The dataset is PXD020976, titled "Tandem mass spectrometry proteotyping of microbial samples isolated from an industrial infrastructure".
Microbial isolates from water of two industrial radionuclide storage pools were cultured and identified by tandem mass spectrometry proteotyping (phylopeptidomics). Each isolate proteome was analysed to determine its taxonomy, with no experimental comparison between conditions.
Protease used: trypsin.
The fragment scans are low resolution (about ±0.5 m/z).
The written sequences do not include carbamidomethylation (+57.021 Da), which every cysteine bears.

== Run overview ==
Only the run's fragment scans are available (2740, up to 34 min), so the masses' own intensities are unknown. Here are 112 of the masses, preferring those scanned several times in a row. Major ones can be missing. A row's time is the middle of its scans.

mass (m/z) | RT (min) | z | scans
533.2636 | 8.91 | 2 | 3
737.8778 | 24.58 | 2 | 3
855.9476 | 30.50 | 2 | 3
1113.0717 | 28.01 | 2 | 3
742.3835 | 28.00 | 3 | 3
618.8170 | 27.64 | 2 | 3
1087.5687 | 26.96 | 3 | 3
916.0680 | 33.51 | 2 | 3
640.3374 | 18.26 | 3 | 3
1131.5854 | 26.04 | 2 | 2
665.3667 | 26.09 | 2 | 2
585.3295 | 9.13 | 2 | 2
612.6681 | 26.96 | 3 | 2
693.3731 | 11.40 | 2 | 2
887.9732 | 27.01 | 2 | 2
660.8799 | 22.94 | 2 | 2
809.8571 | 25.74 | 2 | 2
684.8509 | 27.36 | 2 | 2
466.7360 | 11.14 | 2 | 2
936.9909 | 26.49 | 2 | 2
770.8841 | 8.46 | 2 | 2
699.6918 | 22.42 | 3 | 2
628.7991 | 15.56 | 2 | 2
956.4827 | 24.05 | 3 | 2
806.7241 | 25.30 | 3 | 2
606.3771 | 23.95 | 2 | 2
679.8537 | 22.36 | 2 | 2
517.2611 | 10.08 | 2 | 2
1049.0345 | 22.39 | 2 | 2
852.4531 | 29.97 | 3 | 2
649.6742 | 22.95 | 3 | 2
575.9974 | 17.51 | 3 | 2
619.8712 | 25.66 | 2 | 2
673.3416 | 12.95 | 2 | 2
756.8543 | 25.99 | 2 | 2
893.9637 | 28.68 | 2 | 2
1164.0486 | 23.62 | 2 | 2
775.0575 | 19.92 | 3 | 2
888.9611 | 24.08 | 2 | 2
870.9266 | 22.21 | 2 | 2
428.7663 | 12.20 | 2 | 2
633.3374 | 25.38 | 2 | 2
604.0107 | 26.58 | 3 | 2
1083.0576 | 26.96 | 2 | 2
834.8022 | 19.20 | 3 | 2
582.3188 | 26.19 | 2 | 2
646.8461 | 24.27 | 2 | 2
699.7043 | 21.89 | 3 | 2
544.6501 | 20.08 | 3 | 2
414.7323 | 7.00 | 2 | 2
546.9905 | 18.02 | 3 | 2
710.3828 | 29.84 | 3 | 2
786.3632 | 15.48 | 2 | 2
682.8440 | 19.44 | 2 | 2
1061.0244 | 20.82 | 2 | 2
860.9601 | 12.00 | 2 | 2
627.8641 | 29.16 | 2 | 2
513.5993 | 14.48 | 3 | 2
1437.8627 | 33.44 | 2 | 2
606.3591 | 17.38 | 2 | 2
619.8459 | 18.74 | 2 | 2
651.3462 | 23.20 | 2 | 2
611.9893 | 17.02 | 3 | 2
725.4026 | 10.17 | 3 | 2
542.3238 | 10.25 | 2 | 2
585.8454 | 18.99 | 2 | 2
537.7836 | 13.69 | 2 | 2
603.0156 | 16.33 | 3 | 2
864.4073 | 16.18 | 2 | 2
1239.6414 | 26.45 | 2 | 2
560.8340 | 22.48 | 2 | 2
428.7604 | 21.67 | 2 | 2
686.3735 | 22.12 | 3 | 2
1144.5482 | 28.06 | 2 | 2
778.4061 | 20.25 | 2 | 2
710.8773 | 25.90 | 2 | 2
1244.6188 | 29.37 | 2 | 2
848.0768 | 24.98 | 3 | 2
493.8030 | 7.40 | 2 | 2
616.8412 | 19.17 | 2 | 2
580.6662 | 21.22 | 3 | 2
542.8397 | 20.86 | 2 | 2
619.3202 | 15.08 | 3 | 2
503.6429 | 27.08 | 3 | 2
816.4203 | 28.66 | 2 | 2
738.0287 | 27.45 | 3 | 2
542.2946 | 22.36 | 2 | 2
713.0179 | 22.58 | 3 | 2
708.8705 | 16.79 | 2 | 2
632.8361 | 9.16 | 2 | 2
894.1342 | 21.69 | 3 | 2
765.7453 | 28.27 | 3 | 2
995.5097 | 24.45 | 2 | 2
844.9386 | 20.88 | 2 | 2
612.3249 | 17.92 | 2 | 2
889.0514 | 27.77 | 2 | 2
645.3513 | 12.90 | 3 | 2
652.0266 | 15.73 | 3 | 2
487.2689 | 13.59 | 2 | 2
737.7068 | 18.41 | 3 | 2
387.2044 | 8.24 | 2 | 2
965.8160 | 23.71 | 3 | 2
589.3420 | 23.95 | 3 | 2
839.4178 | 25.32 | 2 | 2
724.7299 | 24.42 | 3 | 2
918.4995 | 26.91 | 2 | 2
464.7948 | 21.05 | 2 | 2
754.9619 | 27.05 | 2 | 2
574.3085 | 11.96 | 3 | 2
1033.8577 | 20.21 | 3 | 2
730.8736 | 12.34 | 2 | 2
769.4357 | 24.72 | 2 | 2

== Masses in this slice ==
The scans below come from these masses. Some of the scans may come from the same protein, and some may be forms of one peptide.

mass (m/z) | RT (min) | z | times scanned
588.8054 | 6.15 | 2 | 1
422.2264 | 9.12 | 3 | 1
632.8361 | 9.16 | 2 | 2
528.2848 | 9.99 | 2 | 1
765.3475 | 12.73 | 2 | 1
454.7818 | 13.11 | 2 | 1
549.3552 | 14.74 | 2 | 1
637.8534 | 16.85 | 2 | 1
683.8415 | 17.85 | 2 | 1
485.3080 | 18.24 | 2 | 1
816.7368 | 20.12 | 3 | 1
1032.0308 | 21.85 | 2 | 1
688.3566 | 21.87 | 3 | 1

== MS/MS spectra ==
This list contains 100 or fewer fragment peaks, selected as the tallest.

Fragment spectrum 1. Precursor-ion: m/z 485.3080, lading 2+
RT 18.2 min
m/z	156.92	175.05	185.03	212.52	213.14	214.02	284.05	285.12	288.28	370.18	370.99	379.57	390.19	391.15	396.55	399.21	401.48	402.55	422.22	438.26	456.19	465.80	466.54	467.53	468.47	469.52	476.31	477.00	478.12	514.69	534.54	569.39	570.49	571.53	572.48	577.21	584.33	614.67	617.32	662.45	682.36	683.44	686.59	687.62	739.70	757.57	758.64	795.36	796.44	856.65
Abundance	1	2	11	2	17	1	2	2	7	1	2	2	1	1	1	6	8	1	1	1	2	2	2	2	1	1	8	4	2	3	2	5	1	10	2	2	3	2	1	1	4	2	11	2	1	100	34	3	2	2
Proposed peptide: LVADGLIIR (prob. 0.99)
Fragment assignments: 175.05: y(1) | 185.03: a(2) | 213.14: b(2) | 284.05: b(3) | 288.28: y(2) | 399.21: b(4) | 401.48: y(3) | 402.55: y(3) 13C | 456.19: b(5) | 476.31: precursor-H2O²⁺ | 569.39: b(6) | 570.49: b(6) 13C | 571.53: y(5) | 572.48: y(5) 13C | 682.36: b(7) | 683.44: b(7) 13C | 686.59: y(6) | 687.62: y(6) 13C | 757.57: y(7) | 758.64: y(7) 13C | 795.36: b(8) | 796.44: b(8) 13C

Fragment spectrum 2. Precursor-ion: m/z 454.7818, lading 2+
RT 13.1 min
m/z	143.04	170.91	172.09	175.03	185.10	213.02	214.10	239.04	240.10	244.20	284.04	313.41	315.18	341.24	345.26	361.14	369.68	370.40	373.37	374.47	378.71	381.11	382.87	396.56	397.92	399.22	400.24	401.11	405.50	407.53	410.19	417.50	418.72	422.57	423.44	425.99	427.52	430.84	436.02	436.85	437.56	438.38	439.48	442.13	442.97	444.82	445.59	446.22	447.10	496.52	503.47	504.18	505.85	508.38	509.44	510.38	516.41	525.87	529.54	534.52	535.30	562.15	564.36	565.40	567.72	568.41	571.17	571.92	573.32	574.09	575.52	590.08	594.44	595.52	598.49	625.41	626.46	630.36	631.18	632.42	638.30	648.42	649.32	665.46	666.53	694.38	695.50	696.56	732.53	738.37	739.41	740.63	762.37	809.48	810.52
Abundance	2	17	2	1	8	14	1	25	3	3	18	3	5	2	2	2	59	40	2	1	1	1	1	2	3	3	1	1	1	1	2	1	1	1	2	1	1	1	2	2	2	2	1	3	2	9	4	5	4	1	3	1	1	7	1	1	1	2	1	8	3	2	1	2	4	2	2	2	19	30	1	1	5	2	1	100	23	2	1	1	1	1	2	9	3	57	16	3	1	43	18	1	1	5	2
Proposed peptide: VALPNVAPK (prob. 0.99)
Fragment assignments: 143.04: a(2) | 170.91: b(2) | 244.20: y(2) | 284.04: b(3) | 313.41: y(6)²⁺ | 315.18: y(3) | 369.68: y(7)²⁺ | 594.44: b(6) | 595.52: b(6) 13C | 625.41: y(6) | 626.46: y(6) 13C | 665.46: b(7) | 666.53: b(7) 13C | 738.37: y(7) | 739.41: y(7) 13C | 809.48: y(8) | 810.52: y(8) 13C

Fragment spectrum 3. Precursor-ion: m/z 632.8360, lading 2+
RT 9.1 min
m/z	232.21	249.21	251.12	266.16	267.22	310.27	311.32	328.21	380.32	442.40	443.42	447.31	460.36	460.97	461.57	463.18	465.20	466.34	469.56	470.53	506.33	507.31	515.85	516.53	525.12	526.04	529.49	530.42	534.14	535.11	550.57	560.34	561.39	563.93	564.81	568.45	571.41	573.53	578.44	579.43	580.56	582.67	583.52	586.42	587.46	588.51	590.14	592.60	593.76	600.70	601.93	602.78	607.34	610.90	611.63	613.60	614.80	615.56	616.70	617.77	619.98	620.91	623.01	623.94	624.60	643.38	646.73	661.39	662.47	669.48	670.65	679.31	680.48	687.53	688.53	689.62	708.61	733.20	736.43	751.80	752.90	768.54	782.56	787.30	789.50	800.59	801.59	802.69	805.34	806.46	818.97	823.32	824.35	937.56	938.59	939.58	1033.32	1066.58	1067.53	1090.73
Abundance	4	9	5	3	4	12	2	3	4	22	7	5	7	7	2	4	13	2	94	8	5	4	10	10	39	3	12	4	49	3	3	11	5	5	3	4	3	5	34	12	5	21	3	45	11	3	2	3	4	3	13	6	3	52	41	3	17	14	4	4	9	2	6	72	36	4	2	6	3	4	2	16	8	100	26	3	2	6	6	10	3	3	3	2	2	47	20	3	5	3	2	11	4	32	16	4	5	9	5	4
Proposed peptide: TPEHLTGSPIGR (prob. 0.99)
Fragment assignments: 232.21: y(2) | 310.27: b(3)-H2O | 442.40: y(4) | 443.42: y(4) 13C | 447.31: b(4)-H2O | 465.20: b(4) | 466.34: b(4) 13C | 469.56: y(9)²⁺ | 529.49: y(5) | 530.42: y(5) 13C | 534.14: y(10)²⁺ | 560.34: b(5)-H2O | 568.45: y(6)-H2O | 578.44: b(5) | 579.43: b(5) 13C | 582.67: y(11)²⁺ | 586.42: y(6) | 587.46: y(6) 13C | 623.94: precursor-H2O²⁺ | 661.39: b(6)-H2O | 669.48: y(7)-H2O | 670.65: y(7)-H2O 13C | 679.31: b(6) | 680.48: b(6) 13C | 687.53: y(7) | 688.53: y(7) 13C | 736.43: b(7) | 782.56: y(8)-H2O | 800.59: y(8) | 801.59: y(8) 13C | 937.56: y(9) | 938.59: y(9) 13C | 1066.58: y(10) | 1067.53: y(10) 13C | 1090.73: b(11)

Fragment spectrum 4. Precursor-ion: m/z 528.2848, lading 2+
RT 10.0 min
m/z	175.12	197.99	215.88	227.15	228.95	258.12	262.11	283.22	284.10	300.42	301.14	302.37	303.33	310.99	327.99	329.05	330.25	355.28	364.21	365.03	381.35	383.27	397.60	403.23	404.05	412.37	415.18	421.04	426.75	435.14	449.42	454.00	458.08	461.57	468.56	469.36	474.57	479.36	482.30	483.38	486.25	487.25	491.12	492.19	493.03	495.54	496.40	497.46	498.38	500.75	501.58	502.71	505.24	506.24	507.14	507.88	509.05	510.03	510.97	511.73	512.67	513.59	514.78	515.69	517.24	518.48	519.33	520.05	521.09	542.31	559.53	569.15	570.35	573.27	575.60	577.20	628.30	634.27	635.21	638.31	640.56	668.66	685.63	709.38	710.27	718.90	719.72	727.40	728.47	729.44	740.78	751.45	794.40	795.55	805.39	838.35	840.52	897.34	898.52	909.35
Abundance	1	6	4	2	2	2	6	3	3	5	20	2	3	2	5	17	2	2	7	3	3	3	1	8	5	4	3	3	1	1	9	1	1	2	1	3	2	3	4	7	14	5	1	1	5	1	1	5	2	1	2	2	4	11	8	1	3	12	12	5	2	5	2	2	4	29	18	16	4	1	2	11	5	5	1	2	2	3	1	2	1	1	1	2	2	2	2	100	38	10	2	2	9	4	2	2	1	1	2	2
Proposed peptide: ASGLPAFGHAK (prob. 0.99)
Fragment assignments: 197.99: b(3)-H2O | 301.14: a(4) | 329.05: b(4) | 355.28: y(3) | 412.37: y(4) | 449.42: y(9)²⁺ | 479.36: b(6)-H2O | 497.46: b(6) | 498.38: b(6) 13C | 727.40: y(7) | 728.47: y(7) 13C | 909.35: b(10)

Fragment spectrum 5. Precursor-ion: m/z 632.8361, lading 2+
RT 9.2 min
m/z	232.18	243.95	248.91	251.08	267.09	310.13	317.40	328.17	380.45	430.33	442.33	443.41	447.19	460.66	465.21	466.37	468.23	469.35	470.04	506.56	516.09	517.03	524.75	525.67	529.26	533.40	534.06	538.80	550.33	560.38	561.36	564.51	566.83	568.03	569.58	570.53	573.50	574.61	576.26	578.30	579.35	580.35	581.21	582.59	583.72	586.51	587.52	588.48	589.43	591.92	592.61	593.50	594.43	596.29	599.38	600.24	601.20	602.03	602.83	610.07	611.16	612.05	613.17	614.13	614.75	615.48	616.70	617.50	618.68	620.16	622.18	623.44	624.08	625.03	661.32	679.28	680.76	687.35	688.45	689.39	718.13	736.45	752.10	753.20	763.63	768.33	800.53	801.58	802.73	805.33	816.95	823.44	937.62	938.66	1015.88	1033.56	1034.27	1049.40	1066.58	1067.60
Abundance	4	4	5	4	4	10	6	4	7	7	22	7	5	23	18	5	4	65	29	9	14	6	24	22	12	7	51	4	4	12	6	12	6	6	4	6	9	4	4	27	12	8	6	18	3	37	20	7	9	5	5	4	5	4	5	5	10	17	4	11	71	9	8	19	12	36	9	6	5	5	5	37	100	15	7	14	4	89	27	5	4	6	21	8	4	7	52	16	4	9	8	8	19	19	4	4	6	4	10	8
The same precursor as scan 3 and at about the same time. Shared peaks include that scan's y(6), y(7), y(8), y(9), y(9)²⁺, y(10), y(10)²⁺ and y(11)²⁺.
Proposed peptide: TPEHLTGSPIGR (prob. 0.99)
Fragment assignments: 232.18: y(2) | 310.13: b(3)-H2O | 328.17: b(3) | 442.33: y(4) | 443.41: y(4) 13C | 447.19: b(4)-H2O | 465.21: b(4) | 466.37: b(4) 13C | 469.35: y(9)²⁺ | 529.26: y(5) | 534.06: y(10)²⁺ | 550.33: a(5) | 560.38: b(5)-H2O | 578.30: b(5) | 579.35: b(5) 13C | 582.59: y(11)²⁺ | 586.51: y(6) | 624.08: precursor-H2O²⁺ | 661.32: b(6)-H2O | 679.28: b(6) | 687.35: y(7) | 688.45: y(7) 13C | 736.45: b(7) | 800.53: y(8) | 801.58: y(8) 13C | 823.44: b(8) | 937.62: y(9) | 1033.56: b(10) | 1066.58: y(10) | 1067.60: y(10) 13C

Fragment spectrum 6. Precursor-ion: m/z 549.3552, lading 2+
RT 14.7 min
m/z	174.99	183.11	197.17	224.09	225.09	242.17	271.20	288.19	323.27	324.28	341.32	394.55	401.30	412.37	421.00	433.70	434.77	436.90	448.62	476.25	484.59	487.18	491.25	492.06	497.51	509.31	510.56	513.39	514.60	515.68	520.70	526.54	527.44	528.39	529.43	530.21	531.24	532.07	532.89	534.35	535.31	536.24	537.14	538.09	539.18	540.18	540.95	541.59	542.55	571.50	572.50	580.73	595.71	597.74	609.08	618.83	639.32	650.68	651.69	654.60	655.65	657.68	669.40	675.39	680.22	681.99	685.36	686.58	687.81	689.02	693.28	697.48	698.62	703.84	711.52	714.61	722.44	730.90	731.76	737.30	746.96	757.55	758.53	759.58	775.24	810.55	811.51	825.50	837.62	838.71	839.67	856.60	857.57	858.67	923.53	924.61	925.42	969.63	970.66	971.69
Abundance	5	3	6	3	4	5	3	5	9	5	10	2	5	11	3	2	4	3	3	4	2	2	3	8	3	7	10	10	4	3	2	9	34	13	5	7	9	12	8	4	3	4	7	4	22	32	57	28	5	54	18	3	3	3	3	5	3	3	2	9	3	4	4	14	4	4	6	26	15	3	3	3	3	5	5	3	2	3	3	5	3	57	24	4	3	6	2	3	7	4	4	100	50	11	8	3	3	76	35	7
Relative to scan 1, the neutral mass is about 128.09 Da heavier. Recurring here: that scan's y(2), y(3), y(5), y(6) and y(7). Shifted by that mass: scan 1's b(2) to 341.32 (b(3) here), b(3) to 412.37 (b(4) here), b(4) to 527.44 (b(5) here), b(6) to 697.48 (b(7) here), b(7) to 810.55 (b(8) here).
Proposed peptide: KLVADGLIIR (prob. 0.99)
Fragment assignments: 242.17: b(2) | 288.19: y(2) | 323.27: b(3)-H2O | 341.32: b(3) | 401.30: y(3) | 412.37: b(4) | 527.44: b(5) | 528.39: b(5) 13C | 540.18: precursor-H2O²⁺ | 571.50: y(5) | 572.50: y(5) 13C | 686.58: y(6) | 697.48: b(7) | 757.55: y(7) | 758.53: y(7) 13C | 810.55: b(8) | 811.51: b(8) 13C | 856.60: y(8) | 857.57: y(8) 13C | 923.53: b(9) | 924.61: b(9) 13C | 969.63: y(9) | 970.66: y(9) 13C

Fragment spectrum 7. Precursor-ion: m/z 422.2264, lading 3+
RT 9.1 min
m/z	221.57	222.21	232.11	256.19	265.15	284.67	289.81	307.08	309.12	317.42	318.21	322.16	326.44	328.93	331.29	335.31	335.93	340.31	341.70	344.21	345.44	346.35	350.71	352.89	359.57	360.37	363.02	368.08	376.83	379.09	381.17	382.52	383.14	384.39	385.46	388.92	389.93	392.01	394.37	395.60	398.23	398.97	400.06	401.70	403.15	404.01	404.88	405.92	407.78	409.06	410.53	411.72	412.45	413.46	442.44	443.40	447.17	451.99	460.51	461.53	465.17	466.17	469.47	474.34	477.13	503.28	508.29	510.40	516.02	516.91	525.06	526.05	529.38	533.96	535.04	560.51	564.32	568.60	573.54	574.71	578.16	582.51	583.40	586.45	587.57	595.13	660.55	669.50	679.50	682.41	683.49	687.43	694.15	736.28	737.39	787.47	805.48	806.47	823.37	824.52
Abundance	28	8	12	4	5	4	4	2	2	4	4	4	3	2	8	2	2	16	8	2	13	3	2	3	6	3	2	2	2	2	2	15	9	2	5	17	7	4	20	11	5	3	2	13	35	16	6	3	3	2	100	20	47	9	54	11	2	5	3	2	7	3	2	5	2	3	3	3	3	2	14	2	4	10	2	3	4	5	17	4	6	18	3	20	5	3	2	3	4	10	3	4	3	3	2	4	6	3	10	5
Same neutral mass as scan 3, at another charge and at about the same time. The peaks in common include that scan's b(6), y(2), y(4), y(5), y(6), y(7), y(10)²⁺ and y(11)²⁺.
Proposed peptide: TPEHLTGSPIGR (prob. 0.99)
Fragment assignments: 232.11: y(2) | 331.29: b(6)-H2O²⁺ | 340.31: b(6)²⁺ | 345.44: y(3) | 388.92: y(11)³⁺ | 403.15: b(8)-H2O²⁺ | 412.45: b(8)²⁺ | 442.44: y(4) | 443.40: y(4) 13C | 525.06: y(10)-H2O²⁺ | 529.38: y(5) | 533.96: y(10)²⁺ | 573.54: y(11)-H2O²⁺ | 582.51: y(11)²⁺ | 586.45: y(6) | 587.57: y(6) 13C | 679.50: b(6) | 687.43: y(7) | 823.37: b(8) | 824.52: b(8) 13C

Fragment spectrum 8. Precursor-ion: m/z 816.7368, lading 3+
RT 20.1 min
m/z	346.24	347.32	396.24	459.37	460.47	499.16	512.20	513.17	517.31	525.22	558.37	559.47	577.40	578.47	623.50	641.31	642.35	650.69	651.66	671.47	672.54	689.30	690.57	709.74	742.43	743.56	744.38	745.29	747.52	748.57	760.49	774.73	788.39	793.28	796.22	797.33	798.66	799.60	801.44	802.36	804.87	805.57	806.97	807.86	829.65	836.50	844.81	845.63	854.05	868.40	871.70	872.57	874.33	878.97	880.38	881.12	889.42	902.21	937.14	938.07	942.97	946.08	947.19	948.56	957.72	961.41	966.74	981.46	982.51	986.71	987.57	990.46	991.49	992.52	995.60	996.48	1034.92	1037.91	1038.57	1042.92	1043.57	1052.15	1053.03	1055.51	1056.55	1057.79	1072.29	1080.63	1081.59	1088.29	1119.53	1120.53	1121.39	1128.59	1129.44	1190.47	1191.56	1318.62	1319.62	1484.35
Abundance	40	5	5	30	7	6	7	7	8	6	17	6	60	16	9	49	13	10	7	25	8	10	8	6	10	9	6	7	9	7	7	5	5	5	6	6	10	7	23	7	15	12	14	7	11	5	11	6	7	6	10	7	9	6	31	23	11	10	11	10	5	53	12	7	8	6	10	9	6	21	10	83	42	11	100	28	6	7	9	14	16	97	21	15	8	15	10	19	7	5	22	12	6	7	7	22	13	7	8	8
Proposed peptide: DGTGSVTAANSSTLNDGASALVLGNR (prob. 0.99)
Fragment assignments: 346.24: y(3) | 459.37: y(4) | 460.47: y(4) 13C | 499.16: b(6)-H2O | 517.31: b(6) | 558.37: y(5) | 559.47: y(5) 13C | 650.69: y(13)²⁺ | 671.47: y(6) | 672.54: y(6) 13C | 689.30: b(8) | 742.43: y(7) | 760.49: b(9) | 801.44: b(18)-H2O²⁺ | 829.65: y(8) | 844.81: y(17)²⁺ or b(19)-H2O²⁺ | 854.05: b(19)²⁺ | 871.70: y(18)-H2O²⁺ | 874.33: b(10) | 880.38: y(18)²⁺ or b(20)-H2O²⁺ | 889.42: b(20)²⁺ | 937.14: b(21)-H2O²⁺ | 946.08: b(21)²⁺ | 961.41: b(11) | 966.74: y(20)²⁺ | 986.71: b(22)-H2O²⁺ | 995.60: b(22)²⁺ | 1052.15: b(23)²⁺ | 1055.51: y(11)-NH3 | 1056.55: y(11)-NH3 13C | 1080.63: b(24)²⁺ | 1088.29: y(23)²⁺

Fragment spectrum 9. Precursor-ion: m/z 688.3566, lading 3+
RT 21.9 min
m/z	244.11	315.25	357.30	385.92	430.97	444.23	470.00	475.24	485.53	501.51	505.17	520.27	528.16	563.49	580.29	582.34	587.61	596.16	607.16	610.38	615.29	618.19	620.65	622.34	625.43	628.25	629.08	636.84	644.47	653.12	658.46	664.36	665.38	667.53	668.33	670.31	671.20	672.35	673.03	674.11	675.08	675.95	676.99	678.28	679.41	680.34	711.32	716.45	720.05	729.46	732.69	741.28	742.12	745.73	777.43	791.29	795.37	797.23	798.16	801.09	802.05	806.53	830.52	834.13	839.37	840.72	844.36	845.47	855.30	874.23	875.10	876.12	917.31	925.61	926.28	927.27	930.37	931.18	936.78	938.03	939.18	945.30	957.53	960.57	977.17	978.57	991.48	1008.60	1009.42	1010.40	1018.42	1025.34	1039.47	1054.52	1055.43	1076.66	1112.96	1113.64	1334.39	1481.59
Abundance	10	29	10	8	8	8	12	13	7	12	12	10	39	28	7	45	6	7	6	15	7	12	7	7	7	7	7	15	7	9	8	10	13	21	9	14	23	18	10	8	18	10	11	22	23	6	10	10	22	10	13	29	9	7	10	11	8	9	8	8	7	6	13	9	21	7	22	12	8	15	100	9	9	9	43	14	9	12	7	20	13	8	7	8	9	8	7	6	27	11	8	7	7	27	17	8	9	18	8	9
Proposed peptide: IVSYADAAM[Oxidation]APIDFPVAPAK (prob. 0.99)
Fragment assignments: 315.25: y(3) | 505.17: b(10)²⁺ | 528.16: y(10)²⁺ | 563.49: y(11)²⁺ | 582.34: y(6) | 610.38: b(12)²⁺ | 636.84: y(12)²⁺ | 711.32: y(7)-H2O | 729.46: y(7) | 741.28: b(14)²⁺ | 791.29: b(8) | 801.09: y(16)²⁺ | 830.52: b(16)-H2O²⁺ | 839.37: b(16)²⁺ | 844.36: y(8) | 845.47: y(8) 13C | 875.10: b(17)²⁺ | 926.28: y(18)²⁺ | 957.53: y(9) | 991.48: b(10)-H2O | 1009.42: b(10) | 1010.40: b(10) 13C | 1054.52: y(10) | 1055.43: y(10) 13C | 1481.59: b(14)

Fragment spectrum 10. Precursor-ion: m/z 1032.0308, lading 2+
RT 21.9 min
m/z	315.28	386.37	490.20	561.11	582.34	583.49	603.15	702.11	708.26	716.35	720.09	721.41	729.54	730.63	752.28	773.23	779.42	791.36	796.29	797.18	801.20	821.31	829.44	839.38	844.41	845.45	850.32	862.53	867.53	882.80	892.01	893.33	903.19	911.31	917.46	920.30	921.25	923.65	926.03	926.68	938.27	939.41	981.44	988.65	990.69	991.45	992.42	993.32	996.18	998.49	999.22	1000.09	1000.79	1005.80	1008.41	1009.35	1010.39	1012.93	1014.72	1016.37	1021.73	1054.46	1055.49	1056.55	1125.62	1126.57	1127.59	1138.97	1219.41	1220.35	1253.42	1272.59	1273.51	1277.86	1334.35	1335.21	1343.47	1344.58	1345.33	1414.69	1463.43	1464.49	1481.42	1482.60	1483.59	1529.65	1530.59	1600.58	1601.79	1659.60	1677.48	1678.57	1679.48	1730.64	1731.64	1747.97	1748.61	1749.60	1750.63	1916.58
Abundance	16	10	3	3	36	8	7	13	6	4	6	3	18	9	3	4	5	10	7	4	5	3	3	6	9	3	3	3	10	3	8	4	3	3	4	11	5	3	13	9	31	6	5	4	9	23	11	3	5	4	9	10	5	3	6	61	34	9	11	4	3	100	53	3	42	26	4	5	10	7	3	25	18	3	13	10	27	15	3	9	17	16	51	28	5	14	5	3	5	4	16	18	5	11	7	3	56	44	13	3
Same neutral mass as scan 9, in a different charge state and at about the same time. Recurring here: scan 9's b(10), b(14), y(3), y(6), y(7), y(8), y(10) and y(18)²⁺.
Proposed peptide: IVSYADAAM[Oxidation]APIDFPVAPAK (prob. 0.99)
Fragment assignments: 315.28: y(3) | 386.37: y(4) | 582.34: y(6) | 583.49: y(6) 13C | 702.11: b(7)-H2O | 720.09: b(7) | 729.54: y(7) | 730.63: y(7) 13C | 773.23: b(8)-H2O | 791.36: b(8) | 844.41: y(8) | 845.45: y(8) 13C | 920.30: b(9)-H2O | 921.25: b(9)-H2O 13C | 926.03: y(18)²⁺ | 938.27: b(9) | 981.44: a(10) | 991.45: b(10)-H2O | 992.42: b(10)-H2O 13C | 1009.35: b(10) | 1010.39: b(10) 13C | 1054.46: y(10) | 1055.49: y(10) 13C | 1125.62: y(11) | 1126.57: y(11) 13C | 1219.41: b(12) | 1220.35: b(12) 13C | 1272.59: y(12) | 1273.51: y(12) 13C | 1334.35: b(13) | 1335.21: b(13) 13C | 1343.47: y(13) | 1344.58: y(13) 13C | 1414.69: y(14) | 1463.43: b(14)-H2O | 1464.49: b(14)-H2O 13C | 1481.42: b(14) | 1482.60: b(14) 13C | 1529.65: y(15) | 1530.59: y(15) 13C | 1600.58: y(16) | 1659.60: b(16)-H2O | 1677.48: b(16) | 1678.57: b(16) 13C | 1730.64: b(17)-H2O | 1731.64: b(17)-H2O 13C | 1748.61: b(17) | 1749.60: b(17) 13C

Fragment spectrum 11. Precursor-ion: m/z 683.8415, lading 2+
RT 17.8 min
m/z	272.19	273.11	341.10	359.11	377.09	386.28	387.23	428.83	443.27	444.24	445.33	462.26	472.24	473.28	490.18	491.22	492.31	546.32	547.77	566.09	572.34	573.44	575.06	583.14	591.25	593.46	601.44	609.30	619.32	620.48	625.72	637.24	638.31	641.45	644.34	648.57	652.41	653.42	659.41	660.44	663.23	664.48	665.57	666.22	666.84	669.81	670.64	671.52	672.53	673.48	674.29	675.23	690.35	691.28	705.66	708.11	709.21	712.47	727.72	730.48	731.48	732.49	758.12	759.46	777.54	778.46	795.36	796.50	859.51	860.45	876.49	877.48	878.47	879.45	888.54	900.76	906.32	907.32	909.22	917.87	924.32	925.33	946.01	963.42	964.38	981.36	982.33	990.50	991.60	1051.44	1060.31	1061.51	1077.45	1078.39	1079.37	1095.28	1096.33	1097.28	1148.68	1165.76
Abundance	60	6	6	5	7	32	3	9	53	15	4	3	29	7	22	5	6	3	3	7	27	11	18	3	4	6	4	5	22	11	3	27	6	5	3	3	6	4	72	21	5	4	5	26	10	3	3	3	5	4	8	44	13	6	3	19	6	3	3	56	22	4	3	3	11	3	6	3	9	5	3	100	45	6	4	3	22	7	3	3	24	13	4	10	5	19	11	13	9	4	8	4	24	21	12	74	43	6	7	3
Proposed peptide: AFGTLFASEGNPR (prob. 0.99)
Fragment assignments: 272.19: y(2) | 359.11: b(4)-H2O | 377.09: b(4) | 386.28: y(3) | 387.23: y(3) 13C | 443.27: y(4) | 444.24: y(4) 13C | 462.26: a(5) | 472.24: b(5)-H2O | 473.28: b(5)-H2O 13C | 490.18: b(5) | 491.22: b(5) 13C | 572.34: y(5) | 573.44: y(5) 13C | 575.06: y(11)²⁺ | 619.32: b(6)-H2O | 620.48: b(6)-H2O 13C | 637.24: b(6) | 638.31: b(6) 13C | 659.41: y(6) | 660.44: y(6) 13C | 675.23: precursor-H2O²⁺ | 690.35: b(7)-H2O | 691.28: b(7)-H2O 13C | 730.48: y(7) | 731.48: y(7) 13C | 777.54: b(8)-H2O | 778.46: b(8)-H2O 13C | 795.36: b(8) | 796.50: b(8) 13C | 859.51: y(8)-H2O | 877.48: y(8) | 878.47: y(8) 13C | 906.32: b(9)-H2O | 907.32: b(9)-H2O 13C | 924.32: b(9) | 925.33: b(9) 13C | 963.42: b(10)-H2O | 964.38: b(10)-H2O 13C | 981.36: b(10) | 982.33: b(10) 13C | 990.50: y(9) | 991.60: y(9) 13C | 1077.45: b(11)-H2O | 1095.28: b(11) | 1096.33: b(11) 13C | 1148.68: y(11)

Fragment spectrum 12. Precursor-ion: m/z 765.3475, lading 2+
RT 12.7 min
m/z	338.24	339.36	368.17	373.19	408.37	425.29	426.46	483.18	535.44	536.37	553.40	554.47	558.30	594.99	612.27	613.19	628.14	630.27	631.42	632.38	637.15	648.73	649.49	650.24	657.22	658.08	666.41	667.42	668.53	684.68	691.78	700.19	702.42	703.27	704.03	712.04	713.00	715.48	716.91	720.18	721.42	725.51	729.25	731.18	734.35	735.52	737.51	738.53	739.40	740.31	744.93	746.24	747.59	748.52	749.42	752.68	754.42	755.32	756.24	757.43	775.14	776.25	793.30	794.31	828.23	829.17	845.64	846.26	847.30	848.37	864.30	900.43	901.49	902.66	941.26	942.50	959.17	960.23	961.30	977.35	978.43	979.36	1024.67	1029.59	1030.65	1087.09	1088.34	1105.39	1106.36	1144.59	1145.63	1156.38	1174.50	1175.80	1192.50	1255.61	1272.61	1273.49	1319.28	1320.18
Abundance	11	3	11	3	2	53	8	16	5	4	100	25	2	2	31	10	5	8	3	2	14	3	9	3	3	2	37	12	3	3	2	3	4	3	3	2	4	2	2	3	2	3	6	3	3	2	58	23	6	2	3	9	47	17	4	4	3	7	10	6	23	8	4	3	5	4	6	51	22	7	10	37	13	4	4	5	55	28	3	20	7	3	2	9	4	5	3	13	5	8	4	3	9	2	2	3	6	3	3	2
Proposed peptide: EQQDEYAIQSYR (prob. 0.99)
Fragment assignments: 338.24: y(2) | 368.17: b(3)-H2O | 425.29: y(3) | 426.46: y(3) 13C | 483.18: b(4)-H2O | 553.40: y(4) | 554.47: y(4) 13C | 612.27: b(5)-H2O | 630.27: b(5) | 631.42: b(5) 13C | 637.15: y(10)²⁺ | 649.49: y(5)-NH3 | 666.41: y(5) | 667.42: y(5) 13C | 737.51: y(6) | 738.53: y(6) 13C | 756.24: precursor-H2O²⁺ | 793.30: b(6) | 794.31: b(6) 13C | 846.26: b(7)-H2O | 847.30: b(7)-H2O 13C | 864.30: b(7) | 900.43: y(7) | 901.49: y(7) 13C | 977.35: b(8) | 978.43: b(8) 13C | 1029.59: y(8) | 1030.65: y(8) 13C | 1105.39: b(9) | 1106.36: b(9) 13C | 1144.59: y(9) | 1145.63: y(9) 13C | 1174.50: b(10)-H2O | 1192.50: b(10) | 1255.61: y(10)-NH3 | 1272.61: y(10) | 1273.49: y(10) 13C

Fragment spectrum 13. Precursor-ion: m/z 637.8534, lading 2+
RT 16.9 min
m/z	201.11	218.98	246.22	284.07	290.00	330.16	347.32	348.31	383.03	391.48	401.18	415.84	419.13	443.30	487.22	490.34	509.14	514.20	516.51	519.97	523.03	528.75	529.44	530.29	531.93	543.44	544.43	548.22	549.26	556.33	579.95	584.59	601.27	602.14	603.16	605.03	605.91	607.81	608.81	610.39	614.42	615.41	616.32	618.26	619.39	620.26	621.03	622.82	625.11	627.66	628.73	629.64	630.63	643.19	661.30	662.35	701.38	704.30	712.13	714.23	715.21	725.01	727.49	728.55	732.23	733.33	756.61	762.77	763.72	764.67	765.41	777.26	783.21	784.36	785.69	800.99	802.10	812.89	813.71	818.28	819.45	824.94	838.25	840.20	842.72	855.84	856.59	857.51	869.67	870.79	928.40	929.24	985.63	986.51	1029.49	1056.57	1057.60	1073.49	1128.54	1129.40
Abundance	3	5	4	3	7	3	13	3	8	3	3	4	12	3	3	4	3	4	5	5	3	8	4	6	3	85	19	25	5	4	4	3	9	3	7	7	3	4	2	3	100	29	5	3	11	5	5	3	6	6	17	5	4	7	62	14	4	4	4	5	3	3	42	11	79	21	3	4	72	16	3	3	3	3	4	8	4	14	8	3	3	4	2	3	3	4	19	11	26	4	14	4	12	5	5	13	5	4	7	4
Proposed peptide: AFAEEIAPVTVK (prob. 0.99)
Fragment assignments: 201.11: b(2)-H2O | 218.98: b(2) | 246.22: y(2) | 330.16: y(3)-NH3 | 347.32: y(3) | 401.18: b(4)-H2O | 419.13: b(4) | 528.75: y(10)²⁺ | 530.29: b(5)-H2O | 543.44: y(5) | 544.43: y(5) 13C | 548.22: b(5) | 549.26: b(5) 13C | 614.42: y(6) | 615.41: y(6) 13C | 628.73: precursor-H2O²⁺ | 661.30: b(6) | 662.35: b(6) 13C | 727.49: y(7) | 728.55: y(7) 13C | 732.23: b(7) | 733.33: b(7) 13C | 856.59: y(8) | 857.51: y(8) 13C | 928.40: b(9) | 929.24: b(9) 13C | 985.63: y(9) | 986.51: y(9) 13C | 1029.49: b(10) | 1056.57: y(10) | 1057.60: y(10) 13C | 1128.54: b(11) | 1129.40: b(11) 13C

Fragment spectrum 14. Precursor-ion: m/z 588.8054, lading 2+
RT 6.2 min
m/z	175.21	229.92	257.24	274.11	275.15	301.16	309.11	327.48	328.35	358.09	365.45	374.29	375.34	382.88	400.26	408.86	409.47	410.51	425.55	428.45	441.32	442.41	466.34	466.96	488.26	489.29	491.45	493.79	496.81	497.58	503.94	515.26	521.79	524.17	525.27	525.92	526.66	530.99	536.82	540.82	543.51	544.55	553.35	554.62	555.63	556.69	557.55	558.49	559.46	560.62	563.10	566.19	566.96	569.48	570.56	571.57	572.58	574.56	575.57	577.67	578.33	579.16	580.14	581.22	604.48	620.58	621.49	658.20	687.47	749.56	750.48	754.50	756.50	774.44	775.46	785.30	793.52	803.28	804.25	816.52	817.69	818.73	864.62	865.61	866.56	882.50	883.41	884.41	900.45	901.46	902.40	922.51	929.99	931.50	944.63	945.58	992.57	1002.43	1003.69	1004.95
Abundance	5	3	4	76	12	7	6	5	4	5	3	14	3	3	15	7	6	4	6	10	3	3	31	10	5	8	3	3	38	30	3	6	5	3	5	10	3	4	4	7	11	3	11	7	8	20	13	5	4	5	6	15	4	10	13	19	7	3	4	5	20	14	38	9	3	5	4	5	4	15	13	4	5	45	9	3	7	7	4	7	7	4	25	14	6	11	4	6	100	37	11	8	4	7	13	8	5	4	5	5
Proposed peptide: ALKDEMDAKR (prob. 0.98)
Fragment assignments: 175.21: y(1) | 374.29: y(3) | 428.45: b(4) | 489.29: y(4) | 496.81: y(8)²⁺ | 580.14: precursor-H2O²⁺ | 620.58: y(5) | 749.56: y(6) | 864.62: y(7) | 865.61: y(7) 13C | 992.57: y(8)

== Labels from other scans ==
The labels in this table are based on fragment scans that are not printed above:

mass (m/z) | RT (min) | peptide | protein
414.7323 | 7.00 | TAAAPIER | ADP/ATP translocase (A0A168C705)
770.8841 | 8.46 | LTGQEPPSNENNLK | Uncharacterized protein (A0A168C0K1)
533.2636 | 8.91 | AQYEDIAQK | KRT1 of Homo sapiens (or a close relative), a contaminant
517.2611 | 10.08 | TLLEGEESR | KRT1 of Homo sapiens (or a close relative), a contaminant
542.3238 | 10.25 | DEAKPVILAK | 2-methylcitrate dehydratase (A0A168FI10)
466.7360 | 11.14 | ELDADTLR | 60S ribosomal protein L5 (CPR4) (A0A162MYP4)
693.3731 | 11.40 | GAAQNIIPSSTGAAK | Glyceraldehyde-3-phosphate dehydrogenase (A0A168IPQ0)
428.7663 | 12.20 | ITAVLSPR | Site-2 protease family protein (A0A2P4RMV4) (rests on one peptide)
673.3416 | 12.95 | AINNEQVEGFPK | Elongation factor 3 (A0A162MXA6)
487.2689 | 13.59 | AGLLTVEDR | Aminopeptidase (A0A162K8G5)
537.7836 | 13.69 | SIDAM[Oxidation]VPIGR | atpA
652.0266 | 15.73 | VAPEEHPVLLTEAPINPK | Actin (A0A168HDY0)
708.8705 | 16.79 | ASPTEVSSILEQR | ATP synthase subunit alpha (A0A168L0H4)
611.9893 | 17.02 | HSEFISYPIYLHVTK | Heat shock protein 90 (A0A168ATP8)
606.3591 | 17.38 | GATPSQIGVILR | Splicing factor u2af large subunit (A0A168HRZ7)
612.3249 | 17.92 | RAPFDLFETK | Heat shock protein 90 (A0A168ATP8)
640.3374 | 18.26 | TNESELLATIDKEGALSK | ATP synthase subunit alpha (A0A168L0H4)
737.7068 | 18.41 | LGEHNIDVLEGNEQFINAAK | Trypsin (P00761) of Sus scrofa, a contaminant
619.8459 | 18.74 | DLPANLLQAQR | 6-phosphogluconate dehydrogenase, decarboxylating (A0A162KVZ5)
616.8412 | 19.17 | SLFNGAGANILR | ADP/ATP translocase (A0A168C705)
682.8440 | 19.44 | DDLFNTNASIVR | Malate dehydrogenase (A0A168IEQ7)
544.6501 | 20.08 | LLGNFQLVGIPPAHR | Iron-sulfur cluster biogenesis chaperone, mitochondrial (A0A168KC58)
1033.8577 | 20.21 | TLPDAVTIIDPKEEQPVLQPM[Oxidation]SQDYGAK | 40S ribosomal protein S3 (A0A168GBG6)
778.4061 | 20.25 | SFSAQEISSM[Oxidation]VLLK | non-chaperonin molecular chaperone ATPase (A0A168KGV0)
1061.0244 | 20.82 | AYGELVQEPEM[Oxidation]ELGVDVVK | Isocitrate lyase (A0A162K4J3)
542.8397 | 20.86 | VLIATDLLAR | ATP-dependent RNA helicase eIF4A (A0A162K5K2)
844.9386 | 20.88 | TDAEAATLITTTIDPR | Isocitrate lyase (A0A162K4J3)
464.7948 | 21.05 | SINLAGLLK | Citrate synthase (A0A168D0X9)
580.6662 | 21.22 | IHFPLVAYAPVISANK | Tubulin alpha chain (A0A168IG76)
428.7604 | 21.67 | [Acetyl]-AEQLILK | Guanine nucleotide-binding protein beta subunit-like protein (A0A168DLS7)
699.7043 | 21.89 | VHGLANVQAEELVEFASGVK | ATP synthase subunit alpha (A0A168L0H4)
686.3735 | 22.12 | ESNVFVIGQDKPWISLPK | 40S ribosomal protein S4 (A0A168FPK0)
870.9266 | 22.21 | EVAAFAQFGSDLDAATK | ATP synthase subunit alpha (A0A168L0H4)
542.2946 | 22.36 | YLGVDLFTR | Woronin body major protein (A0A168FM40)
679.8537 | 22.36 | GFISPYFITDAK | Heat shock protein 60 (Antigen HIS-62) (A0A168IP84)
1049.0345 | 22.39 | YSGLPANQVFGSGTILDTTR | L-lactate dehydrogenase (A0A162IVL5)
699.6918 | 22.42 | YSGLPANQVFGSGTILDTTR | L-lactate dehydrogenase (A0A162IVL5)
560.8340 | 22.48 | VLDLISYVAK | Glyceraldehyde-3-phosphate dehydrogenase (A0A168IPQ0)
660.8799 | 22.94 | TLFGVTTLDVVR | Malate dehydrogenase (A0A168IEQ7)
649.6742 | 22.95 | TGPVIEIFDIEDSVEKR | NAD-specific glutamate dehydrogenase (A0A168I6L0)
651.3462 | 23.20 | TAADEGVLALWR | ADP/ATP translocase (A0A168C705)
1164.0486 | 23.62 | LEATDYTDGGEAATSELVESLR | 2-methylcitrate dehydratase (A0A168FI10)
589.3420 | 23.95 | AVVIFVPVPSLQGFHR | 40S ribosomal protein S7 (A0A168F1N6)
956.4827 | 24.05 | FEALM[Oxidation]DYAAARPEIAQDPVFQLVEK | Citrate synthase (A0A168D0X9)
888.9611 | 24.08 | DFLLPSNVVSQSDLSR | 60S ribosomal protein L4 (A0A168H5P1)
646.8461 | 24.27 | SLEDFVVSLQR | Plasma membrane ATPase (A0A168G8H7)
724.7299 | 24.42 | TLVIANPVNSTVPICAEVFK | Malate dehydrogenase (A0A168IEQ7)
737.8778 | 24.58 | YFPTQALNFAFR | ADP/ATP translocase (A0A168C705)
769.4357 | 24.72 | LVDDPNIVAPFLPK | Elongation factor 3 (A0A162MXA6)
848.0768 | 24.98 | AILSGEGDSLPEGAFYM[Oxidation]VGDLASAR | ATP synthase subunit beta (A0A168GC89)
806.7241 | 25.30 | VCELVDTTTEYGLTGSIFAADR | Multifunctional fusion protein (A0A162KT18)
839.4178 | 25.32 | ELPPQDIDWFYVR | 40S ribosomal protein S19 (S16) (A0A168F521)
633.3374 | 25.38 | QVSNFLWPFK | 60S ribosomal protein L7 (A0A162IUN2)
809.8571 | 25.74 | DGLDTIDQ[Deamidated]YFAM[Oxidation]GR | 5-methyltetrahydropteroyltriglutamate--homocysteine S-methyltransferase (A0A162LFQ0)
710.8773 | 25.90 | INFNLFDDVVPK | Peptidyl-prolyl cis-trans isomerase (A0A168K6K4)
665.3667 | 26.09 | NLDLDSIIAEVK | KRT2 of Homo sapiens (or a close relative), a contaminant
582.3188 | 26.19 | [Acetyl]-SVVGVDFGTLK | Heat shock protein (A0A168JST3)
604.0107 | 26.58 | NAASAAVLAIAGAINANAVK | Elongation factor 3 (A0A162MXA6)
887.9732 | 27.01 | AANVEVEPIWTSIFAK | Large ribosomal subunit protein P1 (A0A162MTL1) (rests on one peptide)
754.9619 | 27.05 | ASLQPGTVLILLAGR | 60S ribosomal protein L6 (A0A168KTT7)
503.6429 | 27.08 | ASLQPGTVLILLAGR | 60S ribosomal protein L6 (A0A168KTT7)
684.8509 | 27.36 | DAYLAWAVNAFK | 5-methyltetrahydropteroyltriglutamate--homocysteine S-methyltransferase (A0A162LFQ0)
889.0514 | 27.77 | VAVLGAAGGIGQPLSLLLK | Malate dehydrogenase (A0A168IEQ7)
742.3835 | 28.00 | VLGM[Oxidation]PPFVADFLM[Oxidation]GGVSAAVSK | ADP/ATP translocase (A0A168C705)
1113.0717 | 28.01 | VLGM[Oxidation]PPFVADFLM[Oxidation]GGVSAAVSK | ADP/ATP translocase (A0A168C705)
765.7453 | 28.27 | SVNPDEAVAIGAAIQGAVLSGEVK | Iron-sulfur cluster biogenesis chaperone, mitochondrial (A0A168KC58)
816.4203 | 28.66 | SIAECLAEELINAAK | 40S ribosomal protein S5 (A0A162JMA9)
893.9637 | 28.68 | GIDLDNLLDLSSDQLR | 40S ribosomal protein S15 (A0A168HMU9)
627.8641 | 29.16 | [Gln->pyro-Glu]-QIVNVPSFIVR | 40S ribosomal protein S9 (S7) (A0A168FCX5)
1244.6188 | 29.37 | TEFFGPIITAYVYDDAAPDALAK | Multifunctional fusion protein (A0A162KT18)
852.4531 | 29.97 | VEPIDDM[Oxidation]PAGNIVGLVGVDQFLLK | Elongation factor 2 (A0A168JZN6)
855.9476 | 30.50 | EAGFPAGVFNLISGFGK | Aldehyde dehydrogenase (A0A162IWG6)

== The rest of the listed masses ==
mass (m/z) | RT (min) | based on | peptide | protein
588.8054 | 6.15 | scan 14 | ALKDEMDAKR | Ribosomal protein L19 (A0A162JRN7)
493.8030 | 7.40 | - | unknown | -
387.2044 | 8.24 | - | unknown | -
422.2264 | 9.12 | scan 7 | TPEHLTGSPIGR | Elongation factor 1-gamma (A0A162K5Z4)
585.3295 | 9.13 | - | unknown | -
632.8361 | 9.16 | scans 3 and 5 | TPEHLTGSPIGR | Elongation factor 1-gamma (A0A162K5Z4)
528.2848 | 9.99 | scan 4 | ASGLPAFGHAK | acetyl-CoA C-acetyltransferase (A0A168KD45)
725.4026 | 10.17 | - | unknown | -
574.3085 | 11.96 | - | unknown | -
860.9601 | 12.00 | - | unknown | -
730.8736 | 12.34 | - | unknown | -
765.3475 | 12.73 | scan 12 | EQQDEYAIQSYR | acetyl-CoA C-acetyltransferase (A0A168KD45)
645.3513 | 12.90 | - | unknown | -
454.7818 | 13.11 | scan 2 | VALPNVAPK | Elongation factor 1-gamma (A0A162K5Z4)
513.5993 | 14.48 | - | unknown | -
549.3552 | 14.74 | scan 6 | KLVADGLIIR | Ribosomal protein L19 (A0A162JRN7)
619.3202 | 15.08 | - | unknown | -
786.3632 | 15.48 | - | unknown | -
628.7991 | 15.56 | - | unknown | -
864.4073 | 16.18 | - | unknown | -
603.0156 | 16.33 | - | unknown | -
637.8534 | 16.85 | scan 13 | AFAEEIAPVTVK | acetyl-CoA C-acetyltransferase (A0A168KD45)
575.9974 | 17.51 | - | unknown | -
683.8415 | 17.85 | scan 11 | AFGTLFASEGNPR | Elongation factor 1-gamma (A0A162K5Z4)
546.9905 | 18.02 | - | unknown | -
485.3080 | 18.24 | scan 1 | LVADGLIIR | Ribosomal protein L19 (A0A162JRN7)
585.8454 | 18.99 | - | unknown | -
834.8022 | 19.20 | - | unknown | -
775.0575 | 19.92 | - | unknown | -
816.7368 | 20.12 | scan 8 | DGTGSVTAANSSTLNDGASALVLGNR | acetyl-CoA C-acetyltransferase (A0A168KD45)
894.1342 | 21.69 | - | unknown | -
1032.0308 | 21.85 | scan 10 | IVSYADAAM[Oxidation]APIDFPVAPAK | acetyl-CoA C-acetyltransferase (A0A168KD45)
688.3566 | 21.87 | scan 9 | IVSYADAAM[Oxidation]APIDFPVAPAK | acetyl-CoA C-acetyltransferase (A0A168KD45)
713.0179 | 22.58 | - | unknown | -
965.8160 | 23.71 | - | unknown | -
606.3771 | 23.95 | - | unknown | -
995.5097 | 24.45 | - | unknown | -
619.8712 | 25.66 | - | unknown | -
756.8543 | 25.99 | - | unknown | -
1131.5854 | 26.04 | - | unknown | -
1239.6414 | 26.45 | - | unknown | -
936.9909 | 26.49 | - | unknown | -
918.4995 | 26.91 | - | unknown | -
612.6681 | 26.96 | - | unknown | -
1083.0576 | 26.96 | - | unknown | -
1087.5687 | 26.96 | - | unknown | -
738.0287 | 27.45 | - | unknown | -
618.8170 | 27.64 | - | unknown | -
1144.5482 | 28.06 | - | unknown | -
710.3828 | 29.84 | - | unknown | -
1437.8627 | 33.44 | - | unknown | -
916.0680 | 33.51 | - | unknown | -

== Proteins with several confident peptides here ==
- Scans 1, 6 and 14: 3 peptides of Ribosomal protein L19 (LEL_08546, A0A162JRN7, Akanthomyces lecanii). These scans cover residues 2715-2724 and 2826-2835 of its 2861 residues.
- Scans 2, 3, 5, 7 and 11: 3 peptides of Elongation factor 1-gamma (LEL_04206, A0A162K5Z4, Akanthomyces lecanii). These scans cover residues 2-14, 41-52 and 212-220 of its 406 residues.
- Scans 4, 8, 9, 10, 12 and 13: 5 peptides of acetyl-CoA C-acetyltransferase (LEL_01088, A0A168KD45, Akanthomyces lecanii). These scans cover residues 162-172, 207-218, 228-239, 271-296 and 312-331 of its 430 residues.